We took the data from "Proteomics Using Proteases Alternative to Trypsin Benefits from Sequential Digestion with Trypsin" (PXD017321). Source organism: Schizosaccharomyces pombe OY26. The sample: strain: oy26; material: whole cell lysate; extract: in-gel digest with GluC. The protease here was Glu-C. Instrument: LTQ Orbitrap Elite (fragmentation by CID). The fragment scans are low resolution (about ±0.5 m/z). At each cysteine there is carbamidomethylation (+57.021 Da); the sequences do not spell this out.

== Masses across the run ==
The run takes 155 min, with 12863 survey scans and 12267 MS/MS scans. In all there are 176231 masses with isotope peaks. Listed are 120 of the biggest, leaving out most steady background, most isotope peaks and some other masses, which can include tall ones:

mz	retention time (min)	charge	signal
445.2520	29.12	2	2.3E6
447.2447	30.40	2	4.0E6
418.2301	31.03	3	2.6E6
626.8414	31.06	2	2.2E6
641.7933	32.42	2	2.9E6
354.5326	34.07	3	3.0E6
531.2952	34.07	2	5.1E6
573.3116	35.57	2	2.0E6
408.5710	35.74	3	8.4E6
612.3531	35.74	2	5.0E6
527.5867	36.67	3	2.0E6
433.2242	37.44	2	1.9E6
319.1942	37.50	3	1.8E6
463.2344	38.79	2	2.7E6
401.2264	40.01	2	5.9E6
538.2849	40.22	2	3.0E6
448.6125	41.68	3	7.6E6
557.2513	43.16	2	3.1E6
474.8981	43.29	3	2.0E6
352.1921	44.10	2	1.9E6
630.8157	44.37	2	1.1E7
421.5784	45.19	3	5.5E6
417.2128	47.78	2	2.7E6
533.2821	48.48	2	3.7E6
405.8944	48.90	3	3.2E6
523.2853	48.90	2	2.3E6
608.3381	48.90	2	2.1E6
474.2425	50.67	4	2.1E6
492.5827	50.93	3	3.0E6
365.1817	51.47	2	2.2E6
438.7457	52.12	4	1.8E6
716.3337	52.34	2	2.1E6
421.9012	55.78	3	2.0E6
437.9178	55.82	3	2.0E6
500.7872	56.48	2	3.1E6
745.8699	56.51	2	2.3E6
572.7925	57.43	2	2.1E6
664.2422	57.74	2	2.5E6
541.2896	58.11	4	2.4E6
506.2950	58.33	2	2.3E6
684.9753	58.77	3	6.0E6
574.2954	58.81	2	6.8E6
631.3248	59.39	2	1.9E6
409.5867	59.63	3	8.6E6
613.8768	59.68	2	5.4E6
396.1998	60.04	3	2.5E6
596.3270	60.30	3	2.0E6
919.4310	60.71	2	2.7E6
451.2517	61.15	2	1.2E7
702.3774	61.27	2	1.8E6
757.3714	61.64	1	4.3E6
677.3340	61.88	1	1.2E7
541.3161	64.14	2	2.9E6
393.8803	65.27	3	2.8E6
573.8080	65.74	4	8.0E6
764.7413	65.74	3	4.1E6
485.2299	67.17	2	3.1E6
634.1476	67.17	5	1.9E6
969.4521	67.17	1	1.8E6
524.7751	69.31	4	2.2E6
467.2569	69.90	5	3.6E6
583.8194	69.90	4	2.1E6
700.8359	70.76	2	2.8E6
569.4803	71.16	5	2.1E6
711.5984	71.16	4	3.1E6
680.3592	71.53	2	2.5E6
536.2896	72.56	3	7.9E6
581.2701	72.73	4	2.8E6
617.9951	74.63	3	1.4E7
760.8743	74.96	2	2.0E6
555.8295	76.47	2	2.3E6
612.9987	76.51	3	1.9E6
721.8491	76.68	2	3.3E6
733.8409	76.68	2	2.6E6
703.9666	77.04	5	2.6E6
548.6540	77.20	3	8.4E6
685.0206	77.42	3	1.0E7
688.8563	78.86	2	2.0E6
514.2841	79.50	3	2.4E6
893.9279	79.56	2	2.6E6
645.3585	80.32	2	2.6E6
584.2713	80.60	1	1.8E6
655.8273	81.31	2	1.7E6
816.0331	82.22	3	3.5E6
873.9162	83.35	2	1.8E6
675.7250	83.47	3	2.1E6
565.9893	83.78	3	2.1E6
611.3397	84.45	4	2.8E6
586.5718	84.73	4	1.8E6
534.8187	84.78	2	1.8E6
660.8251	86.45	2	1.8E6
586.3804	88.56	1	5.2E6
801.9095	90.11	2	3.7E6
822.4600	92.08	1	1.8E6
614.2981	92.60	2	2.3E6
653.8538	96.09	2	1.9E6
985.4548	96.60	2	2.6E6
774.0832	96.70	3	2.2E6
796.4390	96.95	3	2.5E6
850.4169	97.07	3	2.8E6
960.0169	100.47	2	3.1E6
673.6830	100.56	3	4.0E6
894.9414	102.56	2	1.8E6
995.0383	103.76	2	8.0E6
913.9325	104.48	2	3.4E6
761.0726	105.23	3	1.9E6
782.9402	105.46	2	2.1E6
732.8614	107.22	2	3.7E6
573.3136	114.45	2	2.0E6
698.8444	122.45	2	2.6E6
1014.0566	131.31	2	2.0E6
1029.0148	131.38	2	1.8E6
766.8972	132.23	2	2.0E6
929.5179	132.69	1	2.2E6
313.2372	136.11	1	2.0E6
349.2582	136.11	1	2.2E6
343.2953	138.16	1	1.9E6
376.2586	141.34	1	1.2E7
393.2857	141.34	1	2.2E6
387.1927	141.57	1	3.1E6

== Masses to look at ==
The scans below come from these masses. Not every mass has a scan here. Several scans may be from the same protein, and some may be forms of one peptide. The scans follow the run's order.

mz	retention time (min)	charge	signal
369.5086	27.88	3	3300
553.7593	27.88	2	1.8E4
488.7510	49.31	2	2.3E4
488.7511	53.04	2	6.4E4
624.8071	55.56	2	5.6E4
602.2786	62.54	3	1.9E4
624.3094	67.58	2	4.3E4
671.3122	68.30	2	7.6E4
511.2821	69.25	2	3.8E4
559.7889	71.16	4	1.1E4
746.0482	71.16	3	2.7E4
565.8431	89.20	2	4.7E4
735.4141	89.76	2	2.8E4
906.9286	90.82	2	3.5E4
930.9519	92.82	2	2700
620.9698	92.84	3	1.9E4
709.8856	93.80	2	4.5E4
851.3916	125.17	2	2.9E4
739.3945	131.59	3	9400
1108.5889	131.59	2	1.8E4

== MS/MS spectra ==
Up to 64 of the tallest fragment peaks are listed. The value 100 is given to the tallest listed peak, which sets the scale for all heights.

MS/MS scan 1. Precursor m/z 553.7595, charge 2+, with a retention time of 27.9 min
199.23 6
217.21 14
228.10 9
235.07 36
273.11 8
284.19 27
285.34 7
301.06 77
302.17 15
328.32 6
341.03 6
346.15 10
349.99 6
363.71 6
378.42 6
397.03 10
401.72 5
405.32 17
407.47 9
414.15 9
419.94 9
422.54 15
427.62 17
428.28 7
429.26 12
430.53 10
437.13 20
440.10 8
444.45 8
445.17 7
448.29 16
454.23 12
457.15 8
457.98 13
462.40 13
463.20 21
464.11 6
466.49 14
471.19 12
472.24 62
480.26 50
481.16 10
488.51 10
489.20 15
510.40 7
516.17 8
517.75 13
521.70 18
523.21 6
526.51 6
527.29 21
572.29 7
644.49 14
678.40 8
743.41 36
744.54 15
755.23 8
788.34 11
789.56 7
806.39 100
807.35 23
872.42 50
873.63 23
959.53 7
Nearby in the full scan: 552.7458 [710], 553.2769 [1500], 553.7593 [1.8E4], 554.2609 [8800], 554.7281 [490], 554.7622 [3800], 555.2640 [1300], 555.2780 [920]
Fragment matches: y2 (235.07), y4 (463.20), y6 (678.40), y7 (806.39), y8++ (472.24), b2 (301.06), b3 (429.26), b4 (516.17), b6 (743.41), b7 (872.42), b8 (959.53), b8++ (480.26), y3-H2O (346.15), y4-H2O (445.17), y7-H2O (788.34), a2 (273.11), y4 isotope (464.11), b6 isotope (744.54), y7 isotope (807.35)
Candidates, best first:
1. YHKSQVESE - confident
Source protein: Sporulation-specific protein 15 (spo15, Q10411)

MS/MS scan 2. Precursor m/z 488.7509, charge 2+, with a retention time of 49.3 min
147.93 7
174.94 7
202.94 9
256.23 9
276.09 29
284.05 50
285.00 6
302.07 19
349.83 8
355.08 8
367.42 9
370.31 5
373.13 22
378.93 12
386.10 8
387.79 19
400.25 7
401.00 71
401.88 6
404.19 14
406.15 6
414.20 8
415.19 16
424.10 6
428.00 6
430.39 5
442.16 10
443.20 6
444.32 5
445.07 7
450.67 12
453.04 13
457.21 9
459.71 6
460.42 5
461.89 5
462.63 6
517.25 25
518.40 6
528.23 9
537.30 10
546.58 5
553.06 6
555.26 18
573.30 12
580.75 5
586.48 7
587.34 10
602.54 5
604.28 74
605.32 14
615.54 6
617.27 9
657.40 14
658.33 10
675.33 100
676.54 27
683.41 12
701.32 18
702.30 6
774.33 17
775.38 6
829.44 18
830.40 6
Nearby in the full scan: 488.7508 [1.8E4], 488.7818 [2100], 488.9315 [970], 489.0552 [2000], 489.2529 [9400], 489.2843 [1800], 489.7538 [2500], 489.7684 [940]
Fragment matches: y1 (147.93), y2 (276.09), y3 (404.19), y4 (517.25), y5 (604.28), y6 (675.33), y7 (774.33), y7++ (387.79), b2 (202.94), b3 (302.07), b4 (373.13), b6 (573.30), b7 (701.32), b8 (829.44), b8++ (415.19), b3-H2O (284.05), b4-H2O (355.08), b5-H2O (442.16), b6-H2O (555.26), a2 (174.94), y4 isotope (518.40), y5 isotope (605.32), b7 isotope (702.30), y7 isotope (775.38), b8 isotope (830.40)
Candidates, best first:
1. DSVASLQKE - confident
Source protein: Sporulation-specific protein 15 (spo15, Q10411)

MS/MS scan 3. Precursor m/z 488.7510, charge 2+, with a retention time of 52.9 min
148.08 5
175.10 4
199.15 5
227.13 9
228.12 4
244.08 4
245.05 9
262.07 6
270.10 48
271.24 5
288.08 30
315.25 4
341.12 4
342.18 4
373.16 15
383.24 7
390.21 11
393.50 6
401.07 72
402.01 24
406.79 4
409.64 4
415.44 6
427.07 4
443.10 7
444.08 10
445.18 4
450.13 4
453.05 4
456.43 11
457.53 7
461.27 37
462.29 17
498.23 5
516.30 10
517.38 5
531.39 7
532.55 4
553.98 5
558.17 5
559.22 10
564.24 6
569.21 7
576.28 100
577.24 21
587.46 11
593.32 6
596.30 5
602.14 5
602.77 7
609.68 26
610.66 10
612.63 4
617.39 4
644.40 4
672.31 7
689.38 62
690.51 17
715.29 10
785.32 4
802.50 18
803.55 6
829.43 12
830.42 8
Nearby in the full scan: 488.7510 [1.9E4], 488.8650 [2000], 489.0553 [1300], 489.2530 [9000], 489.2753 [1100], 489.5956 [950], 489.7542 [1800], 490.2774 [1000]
Fragment matches: y1 (148.08), y2 (262.07), y3 (390.21), y4 (461.27), y5 (576.28), y6 (689.38), y7 (802.50), b2 (175.10), b3 (288.08), b5 (516.30), b6 (587.46), b7 (715.29), b8 (829.43), y2-H2O (244.08), y2-NH3 (245.05), y3-NH3 (373.16), y5-H2O (558.17), y5-NH3 (559.22), y6-NH3 (672.31), b3-H2O (270.10), b4-H2O (383.24), b5-H2O (498.23), y5 isotope (577.24), y6 isotope (690.51), y7 isotope (803.55), b8 isotope (830.42)
Candidates, best first:
1. SSLLDAKNE - confident
Source protein: Sporulation-specific protein 15 (spo15, Q10411)

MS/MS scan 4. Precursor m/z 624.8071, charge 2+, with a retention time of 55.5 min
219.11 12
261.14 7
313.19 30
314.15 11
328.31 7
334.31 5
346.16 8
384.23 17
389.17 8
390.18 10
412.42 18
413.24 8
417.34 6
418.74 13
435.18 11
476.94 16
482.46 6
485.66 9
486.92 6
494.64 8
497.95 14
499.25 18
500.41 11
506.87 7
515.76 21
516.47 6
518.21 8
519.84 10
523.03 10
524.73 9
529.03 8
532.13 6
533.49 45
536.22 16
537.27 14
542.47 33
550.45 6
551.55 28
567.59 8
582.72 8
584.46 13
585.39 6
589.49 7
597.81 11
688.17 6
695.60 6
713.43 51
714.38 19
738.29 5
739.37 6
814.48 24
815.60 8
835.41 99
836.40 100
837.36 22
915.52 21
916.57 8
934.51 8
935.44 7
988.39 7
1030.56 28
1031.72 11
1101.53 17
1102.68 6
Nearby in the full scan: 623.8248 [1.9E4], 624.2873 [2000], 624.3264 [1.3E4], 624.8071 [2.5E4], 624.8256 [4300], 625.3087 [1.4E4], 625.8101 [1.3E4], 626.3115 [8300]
Fragment matches: y2 (219.11), y3 (334.31), y4 (435.18), y5 (536.22), b4 (499.25), b6 (713.43), b7 (814.48), b8 (915.52), b9 (1030.56), b9++ (515.76), b10 (1101.53), y5-H2O (518.21), b10-H2O++ (542.47), b6 isotope (714.38), b7 isotope (815.60), b8 isotope (916.57), b9 isotope (1031.72), b10 isotope (1102.68)
Candidates, best first:
1. LDNRLTTTDAE - confident
Source protein: Sporulation-specific protein 15 (spo15, Q10411)

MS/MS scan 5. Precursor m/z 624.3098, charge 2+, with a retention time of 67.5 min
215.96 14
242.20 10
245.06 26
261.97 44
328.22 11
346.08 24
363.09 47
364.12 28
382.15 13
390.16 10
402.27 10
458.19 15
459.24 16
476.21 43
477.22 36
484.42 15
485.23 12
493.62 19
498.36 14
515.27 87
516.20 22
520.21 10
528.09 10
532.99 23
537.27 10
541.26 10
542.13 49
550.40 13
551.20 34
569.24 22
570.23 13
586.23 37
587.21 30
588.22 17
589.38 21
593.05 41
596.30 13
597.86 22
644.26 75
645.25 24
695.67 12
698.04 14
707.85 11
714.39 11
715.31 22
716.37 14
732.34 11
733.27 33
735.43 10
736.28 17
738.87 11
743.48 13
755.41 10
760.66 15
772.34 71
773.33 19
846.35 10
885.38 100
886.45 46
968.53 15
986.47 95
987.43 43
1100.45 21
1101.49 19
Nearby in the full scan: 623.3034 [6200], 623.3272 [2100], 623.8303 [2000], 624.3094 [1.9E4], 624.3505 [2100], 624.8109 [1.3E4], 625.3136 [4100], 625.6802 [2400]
Fragment matches: y2 (261.97), y3 (363.09), y4 (476.21), y6 (733.27), y7 (846.35), b2 (215.96), b4 (402.27), b5 (515.27), b6 (644.26), b7 (772.34), b8 (885.38), b9 (986.47), b10 (1100.45), y2-NH3 (245.06), y3-NH3 (346.08), y4-H2O (458.19), y6-H2O (715.31), b9-H2O (968.53), b5 isotope (516.20), b6 isotope (645.25), y6-H2O isotope (716.37), b7 isotope (773.33), b8 isotope (886.45), b9 isotope (987.43)
Candidates, best first:
1. KSDALEQLTNE - confident
Source protein: Sporulation-specific protein 15 (spo15, Q10411)

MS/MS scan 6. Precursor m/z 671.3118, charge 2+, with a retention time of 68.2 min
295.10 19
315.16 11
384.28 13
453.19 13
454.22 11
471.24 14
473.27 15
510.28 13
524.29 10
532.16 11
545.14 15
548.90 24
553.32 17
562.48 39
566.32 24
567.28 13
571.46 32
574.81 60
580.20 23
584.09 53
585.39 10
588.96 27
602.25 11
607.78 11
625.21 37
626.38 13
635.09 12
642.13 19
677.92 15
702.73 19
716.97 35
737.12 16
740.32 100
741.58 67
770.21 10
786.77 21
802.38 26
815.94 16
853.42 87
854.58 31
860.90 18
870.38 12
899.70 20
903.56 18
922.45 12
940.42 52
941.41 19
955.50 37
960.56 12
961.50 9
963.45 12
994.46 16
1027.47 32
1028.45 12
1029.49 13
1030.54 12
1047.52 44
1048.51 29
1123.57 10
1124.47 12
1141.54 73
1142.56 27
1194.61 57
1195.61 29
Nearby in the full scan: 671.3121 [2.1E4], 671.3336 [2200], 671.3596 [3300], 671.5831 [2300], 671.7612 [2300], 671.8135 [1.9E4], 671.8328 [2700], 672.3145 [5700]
Fragment matches: y2 (295.10), y4 (510.28), y5 (625.21), y6 (740.32), y7 (853.42), y8 (940.42), y9 (1027.47), y10 (1141.54), y10++ (571.46), b3 (315.16), b6 (602.25), b9 (960.56), b10 (1047.52), b11 (1194.61), y8-H2O (922.45), y10-NH3 (1124.47), b4-H2O (384.28), b5-H2O (471.24), b6-NH3 (585.39), b10-H2O (1029.49), y5 isotope (626.38), y7 isotope (854.58), y8 isotope (941.41), b9 isotope (961.50), y9 isotope (1028.45), b10 isotope (1048.51), y10 isotope (1142.56), b11 isotope (1195.61)
Candidates, best first:
1. SINSSLDDKSFE - confident
Source protein: Sporulation-specific protein 15 (spo15, Q10411)

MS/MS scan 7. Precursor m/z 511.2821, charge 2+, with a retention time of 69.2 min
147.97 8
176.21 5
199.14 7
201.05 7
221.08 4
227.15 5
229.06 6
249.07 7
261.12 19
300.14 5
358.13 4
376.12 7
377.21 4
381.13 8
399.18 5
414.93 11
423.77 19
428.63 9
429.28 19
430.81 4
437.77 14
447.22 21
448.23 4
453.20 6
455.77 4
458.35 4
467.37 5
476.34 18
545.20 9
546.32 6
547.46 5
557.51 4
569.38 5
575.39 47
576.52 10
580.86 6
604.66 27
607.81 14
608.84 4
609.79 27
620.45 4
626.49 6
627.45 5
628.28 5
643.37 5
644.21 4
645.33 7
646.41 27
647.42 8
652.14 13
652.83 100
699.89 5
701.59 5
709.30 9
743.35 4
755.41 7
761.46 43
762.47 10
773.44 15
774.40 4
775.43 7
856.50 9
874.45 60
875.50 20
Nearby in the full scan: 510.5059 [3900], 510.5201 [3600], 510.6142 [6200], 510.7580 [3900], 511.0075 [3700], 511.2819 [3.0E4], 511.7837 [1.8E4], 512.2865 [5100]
Fragment matches: y1 (147.97), y2 (261.12), y3 (376.12), y4 (447.22), y6 (645.33), y7 (773.44), y8 (874.45), b2 (249.07), b3 (377.21), b4 (476.34), b5 (575.39), b6 (646.41), b7 (761.46), y3-H2O (358.13), y7-H2O (755.41), b4-H2O (458.35), b7-H2O (743.35), a2 (221.08), y8++ or b8++ (437.77), b8-H2O or y8-H2O (856.50), y4 isotope (448.23), b5 isotope (576.52), b6 isotope (647.42), b7 isotope (762.47), y7 isotope (774.40), y8 isotope (875.50)
Candidates, best first:
1. FTKVVADLE - confident
Source protein: Sporulation-specific protein 15 (spo15, Q10411)

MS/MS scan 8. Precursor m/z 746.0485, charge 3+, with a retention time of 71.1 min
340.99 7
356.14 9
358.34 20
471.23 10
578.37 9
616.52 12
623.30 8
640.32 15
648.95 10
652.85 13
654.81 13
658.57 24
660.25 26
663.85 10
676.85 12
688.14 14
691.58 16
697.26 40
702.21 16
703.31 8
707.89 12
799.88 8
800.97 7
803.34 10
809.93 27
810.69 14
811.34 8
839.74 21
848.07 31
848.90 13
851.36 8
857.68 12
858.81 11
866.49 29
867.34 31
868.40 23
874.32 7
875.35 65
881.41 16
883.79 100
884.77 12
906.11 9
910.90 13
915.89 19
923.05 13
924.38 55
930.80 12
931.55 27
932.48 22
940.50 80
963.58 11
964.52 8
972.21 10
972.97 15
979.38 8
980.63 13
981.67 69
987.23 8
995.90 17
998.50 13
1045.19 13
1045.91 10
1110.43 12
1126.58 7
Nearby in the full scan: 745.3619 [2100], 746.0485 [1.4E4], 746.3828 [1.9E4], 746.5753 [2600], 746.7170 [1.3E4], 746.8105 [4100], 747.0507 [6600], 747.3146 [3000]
Fragment matches: y5 (640.32), y9 (1110.43), y14++ (848.07), y15++ (883.79), y16++ (940.50), b3 (358.34), b4 (471.23), b9 (998.50), b10 (1126.58), b15++ (867.34), b16++ (924.38), b18++ (1045.19), b18+++ (697.26), y5-NH3 (623.30), y7-NH3 (851.36), y8-NH3 (979.38), y15-H2O++ (874.32), b3-NH3 (340.99), b17-H2O++ (972.21)
Candidates, best first:
1. DNQLATNKLKNQLDHLNQE - confident
Source protein: Sporulation-specific protein 15 (spo15, Q10411)

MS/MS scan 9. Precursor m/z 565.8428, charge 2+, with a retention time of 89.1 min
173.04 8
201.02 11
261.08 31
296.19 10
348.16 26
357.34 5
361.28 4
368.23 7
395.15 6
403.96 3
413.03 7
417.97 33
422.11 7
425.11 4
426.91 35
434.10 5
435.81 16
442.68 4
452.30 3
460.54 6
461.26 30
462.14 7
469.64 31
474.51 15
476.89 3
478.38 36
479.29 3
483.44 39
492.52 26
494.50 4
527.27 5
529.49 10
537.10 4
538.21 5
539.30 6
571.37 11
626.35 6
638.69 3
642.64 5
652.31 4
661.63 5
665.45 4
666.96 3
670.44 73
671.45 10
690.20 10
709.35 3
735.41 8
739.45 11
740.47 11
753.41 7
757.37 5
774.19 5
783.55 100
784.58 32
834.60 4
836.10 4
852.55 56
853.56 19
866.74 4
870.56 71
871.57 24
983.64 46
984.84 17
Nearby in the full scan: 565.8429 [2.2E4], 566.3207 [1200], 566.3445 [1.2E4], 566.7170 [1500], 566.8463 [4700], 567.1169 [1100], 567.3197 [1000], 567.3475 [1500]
Fragment matches: y2 (261.08), y3 (348.16), y4 (461.26), b2 (201.02), b3 (357.34), b5 (571.37), b6 (670.44), b7 (783.55), b8 (870.56), b8++ (435.81), b9 (983.64), b9++ (492.52), b4-H2O (452.30), b8-H2O (852.55), a2 (173.04), y4 isotope (462.14), b6 isotope (671.45), b7 isotope (784.58), b8 isotope (871.57), b9 isotope (984.84)
Candidates, best first:
1. LSRLTVLSLE - confident
Source protein: Sporulation-specific protein 15 (spo15, Q10411)

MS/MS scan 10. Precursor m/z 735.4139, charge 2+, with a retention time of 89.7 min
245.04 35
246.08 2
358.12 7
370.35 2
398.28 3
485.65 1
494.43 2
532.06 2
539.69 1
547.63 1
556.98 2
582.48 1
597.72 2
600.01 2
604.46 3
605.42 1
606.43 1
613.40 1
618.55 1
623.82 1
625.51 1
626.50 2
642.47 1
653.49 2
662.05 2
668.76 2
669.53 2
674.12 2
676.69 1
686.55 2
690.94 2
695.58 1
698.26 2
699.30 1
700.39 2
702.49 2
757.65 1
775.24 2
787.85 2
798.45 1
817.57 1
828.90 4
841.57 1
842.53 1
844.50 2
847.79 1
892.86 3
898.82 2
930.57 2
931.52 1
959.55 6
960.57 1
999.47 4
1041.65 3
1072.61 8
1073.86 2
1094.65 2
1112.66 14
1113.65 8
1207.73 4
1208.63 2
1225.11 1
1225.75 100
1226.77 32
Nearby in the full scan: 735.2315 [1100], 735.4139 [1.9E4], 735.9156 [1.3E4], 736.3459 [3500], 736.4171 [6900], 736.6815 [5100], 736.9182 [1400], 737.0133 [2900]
Fragment matches: y2 (245.04), y3 (358.12), y8 (844.50), y9 (959.55), y10 (1072.61), b4 (398.28), b6 (626.50), b10 (999.47), b11 (1112.66), b11++ (556.98), b12 (1225.75), b5-NH3 (494.43), b12-H2O (1207.73), y9 isotope (960.57), b11 isotope (1113.65), b12 isotope (1226.77)
Candidates, best first:
1. IANVLDSKGTIIPE - confident
Source protein: Peroxiredoxin bcp1 (bcp1, O94561)

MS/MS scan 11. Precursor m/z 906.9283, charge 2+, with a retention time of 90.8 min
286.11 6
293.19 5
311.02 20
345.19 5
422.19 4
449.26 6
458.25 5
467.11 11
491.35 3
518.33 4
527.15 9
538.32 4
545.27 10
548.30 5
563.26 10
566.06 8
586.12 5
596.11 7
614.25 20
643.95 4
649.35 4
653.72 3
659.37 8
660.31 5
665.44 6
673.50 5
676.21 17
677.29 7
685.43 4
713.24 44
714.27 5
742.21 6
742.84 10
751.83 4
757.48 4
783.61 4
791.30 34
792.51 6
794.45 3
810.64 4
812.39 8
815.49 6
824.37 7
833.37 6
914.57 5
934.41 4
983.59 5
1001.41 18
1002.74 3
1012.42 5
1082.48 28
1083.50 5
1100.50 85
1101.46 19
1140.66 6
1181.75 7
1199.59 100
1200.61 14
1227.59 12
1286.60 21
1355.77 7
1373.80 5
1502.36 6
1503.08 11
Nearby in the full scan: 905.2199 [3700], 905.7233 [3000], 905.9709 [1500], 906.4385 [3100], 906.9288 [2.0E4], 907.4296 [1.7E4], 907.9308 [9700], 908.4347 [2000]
Fragment matches: y2 (311.02), y4 (527.15), y5 (614.25), y6 (713.24), y7 (812.39), y9 (1012.42), y10 (1140.66), y11 (1227.59), b3 (345.19), b4 (458.25), b5 (586.12), b8 (914.57), b9 (1001.41), b10 (1100.50), b11 (1199.59), b12 (1286.60), b13 (1373.80), y3-H2O (422.19), y5-H2O (596.11), b9-H2O (983.59), b10-H2O (1082.48), b14-H2O++ (742.84), y6 isotope (714.27), b10 isotope (1101.46), b11 isotope (1200.61)
Candidates, best first:
1. NDDLQSKLSVVSSEYE - confident
Source protein: Sporulation-specific protein 15 (spo15, Q10411)

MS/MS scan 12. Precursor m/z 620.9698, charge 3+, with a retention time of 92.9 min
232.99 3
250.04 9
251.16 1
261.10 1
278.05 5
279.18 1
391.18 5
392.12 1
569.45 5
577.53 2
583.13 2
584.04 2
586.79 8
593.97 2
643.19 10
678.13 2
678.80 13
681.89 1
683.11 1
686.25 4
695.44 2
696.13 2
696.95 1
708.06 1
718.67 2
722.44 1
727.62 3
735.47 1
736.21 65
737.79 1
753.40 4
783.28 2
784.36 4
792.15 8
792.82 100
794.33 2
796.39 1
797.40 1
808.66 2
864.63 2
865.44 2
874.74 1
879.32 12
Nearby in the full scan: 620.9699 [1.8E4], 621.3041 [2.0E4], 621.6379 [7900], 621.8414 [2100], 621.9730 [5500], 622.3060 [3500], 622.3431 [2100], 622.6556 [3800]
Fragment matches: y9++ (569.45), y10++ (643.19), y11++ (678.80), y12++ (736.21), y13++ (792.82), y14+++ (583.13), b2 (278.05), b3 (391.18), b13++ (792.15), a2 (250.04), b3 isotope (392.12)
Candidates, best first:
1. NYLDAFNQVNFKKME - confident
Source protein: Sporulation-specific protein 15 (spo15, Q10411)

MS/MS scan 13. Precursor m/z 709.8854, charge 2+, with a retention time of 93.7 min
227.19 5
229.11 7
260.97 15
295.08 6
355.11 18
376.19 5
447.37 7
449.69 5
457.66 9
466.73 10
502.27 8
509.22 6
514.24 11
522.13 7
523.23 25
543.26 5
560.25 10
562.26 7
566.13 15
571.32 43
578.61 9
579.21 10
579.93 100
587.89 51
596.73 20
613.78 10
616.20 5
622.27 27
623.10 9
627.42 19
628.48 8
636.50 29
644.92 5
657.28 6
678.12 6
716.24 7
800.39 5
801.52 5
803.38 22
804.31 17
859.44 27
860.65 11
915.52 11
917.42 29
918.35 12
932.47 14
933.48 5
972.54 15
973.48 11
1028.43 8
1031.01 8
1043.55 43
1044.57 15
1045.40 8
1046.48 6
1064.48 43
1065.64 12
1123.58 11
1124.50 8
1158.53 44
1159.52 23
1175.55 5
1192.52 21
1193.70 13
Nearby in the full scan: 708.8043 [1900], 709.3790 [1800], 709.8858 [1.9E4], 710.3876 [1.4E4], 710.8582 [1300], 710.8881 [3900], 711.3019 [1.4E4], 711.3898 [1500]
Fragment matches: y2 (260.97), y3 (376.19), y5 (560.25), y6 (716.24), y7 (803.38), y8 (917.42), y9 (1064.48), y10 (1192.52), y10++ (596.73), b2 (227.19), b3 (355.11), b4 (502.27), b5 (616.20), b7 (859.44), b8 (972.54), b9 (1043.55), b10 (1158.53), b10++ (579.93), b11++ (636.50), y5-NH3 (543.26), y10-NH3 (1175.55), y10-H2O++ (587.89), y8 isotope (918.35), b8 isotope (973.48), b9 isotope (1044.57), y9 isotope (1065.64), b10 isotope (1159.52), y10 isotope (1193.70)
Candidates, best first:
1. ILQFNSRLADLE - confident
Source protein: Sporulation-specific protein 15 (spo15, Q10411)

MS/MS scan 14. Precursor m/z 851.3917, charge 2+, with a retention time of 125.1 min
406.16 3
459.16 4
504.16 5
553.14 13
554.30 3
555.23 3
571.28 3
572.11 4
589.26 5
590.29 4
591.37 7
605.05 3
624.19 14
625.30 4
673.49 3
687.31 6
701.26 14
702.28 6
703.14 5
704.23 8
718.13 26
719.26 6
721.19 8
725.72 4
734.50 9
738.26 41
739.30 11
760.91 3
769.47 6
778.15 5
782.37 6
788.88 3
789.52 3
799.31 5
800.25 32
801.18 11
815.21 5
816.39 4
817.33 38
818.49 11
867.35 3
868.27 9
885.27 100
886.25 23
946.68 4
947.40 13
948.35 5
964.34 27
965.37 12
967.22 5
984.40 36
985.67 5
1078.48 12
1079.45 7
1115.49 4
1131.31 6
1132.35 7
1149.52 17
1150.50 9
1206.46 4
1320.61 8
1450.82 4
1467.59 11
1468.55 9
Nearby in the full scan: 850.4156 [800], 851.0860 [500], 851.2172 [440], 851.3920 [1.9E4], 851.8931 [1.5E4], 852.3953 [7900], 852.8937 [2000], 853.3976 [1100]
Fragment matches: y6 (624.19), y7 (738.26), y8 (885.27), y9 (984.40), b5 (571.28), b6 (718.13), b7 (817.33), b8 (964.34), b9 (1078.48), b10 (1149.52), b11 (1206.46), b12 (1320.61), b13 (1467.59), y7-NH3 (721.19), y8-H2O (867.35), y8-NH3 (868.27), b6-NH3 (701.26), b7-H2O (799.31), b7-NH3 (800.25), b8-NH3 (947.40), y5 or b5-H2O (553.14), y6 isotope (625.30), b6-NH3 isotope (702.28), b6 isotope (719.26), y7 isotope (739.30), b7-NH3 isotope (801.18), b7 isotope (818.49), y8 isotope (886.25), b8-NH3 isotope (948.35), b8 isotope (965.37), b9 isotope (1079.45), b10 isotope (1150.50), b13 isotope (1468.55)
Candidates, best first:
1. ILDDNFVFNAGNFSE - confident
Source protein: Sporulation-specific protein 15 (spo15, Q10411)

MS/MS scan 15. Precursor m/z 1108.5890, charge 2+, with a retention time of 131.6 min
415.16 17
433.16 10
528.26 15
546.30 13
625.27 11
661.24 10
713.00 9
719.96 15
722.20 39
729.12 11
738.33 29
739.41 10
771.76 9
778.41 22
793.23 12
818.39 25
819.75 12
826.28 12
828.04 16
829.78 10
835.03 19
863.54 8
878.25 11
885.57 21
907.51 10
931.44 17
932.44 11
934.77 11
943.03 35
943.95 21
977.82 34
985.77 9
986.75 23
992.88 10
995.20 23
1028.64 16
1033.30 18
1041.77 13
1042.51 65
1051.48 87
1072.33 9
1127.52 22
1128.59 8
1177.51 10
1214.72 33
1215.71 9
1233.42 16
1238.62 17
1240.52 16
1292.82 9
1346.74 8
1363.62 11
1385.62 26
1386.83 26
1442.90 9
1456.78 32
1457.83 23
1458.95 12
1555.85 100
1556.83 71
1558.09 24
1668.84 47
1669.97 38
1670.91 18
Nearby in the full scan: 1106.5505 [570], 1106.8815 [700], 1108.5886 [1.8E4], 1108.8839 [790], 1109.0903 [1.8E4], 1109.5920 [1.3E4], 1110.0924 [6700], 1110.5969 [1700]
Fragment matches: y6 (661.24), y11 (1177.51), b7 (738.33), b12 (1238.62), b13 (1385.62), b14 (1456.78), b15 (1555.85), b16 (1668.84), b16++ (835.03), b18++ (943.03), b17++ or y17-H2O++ (885.57), b7 isotope (739.41), b14 isotope (1457.83), b15 isotope (1556.83), b16 isotope (1669.97)
Candidates, best first:
1. IDISPLVSVDKAFAVITDSEP - confident
Source protein: Peroxiredoxin bcp1 (bcp1, O94561)

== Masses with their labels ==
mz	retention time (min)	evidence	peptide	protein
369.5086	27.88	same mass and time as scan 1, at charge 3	YHKSQVESE	spo15
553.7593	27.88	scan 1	YHKSQVESE	spo15
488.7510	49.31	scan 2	DSVASLQKE	spo15
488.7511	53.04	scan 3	SSLLDAKNE	spo15
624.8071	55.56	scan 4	LDNRLTTTDAE	spo15
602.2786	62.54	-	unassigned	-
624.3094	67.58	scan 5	KSDALEQLTNE	spo15
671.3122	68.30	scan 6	SINSSLDDKSFE	spo15
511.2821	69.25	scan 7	FTKVVADLE	spo15
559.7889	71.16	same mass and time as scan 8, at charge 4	DNQLATNKLKNQLDHLNQE	spo15
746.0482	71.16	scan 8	DNQLATNKLKNQLDHLNQE	spo15
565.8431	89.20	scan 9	LSRLTVLSLE	spo15
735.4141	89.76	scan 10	IANVLDSKGTIIPE	bcp1
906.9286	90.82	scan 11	NDDLQSKLSVVSSEYE	spo15
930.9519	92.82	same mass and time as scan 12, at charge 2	NYLDAFNQVNFKKME	spo15
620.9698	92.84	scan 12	NYLDAFNQVNFKKME	spo15
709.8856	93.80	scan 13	ILQFNSRLADLE	spo15
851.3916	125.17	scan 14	ILDDNFVFNAGNFSE	spo15
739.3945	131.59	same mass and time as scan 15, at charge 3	IDISPLVSVDKAFAVITDSEP	bcp1
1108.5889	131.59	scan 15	IDISPLVSVDKAFAVITDSEP	bcp1

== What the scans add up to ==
- Scans 1, 2, 3, 4, 5, 6, 7, 8, 9, 11, 12, 13 and 14: 13 peptides of Sporulation-specific protein 15 (spo15, Q10411). These scans cover residues 1041-1056, 1142-1152, 1267-1326, 1387-1405, 1435-1443, 1464-1475, 1575-1595 and 1653-1661 of its 1957 residues.
- Scans 10 and 15: 2 peptides of Peroxiredoxin bcp1 (bcp1, O94561). These scans cover residues 14-27 and 175-195 of its 195 residues.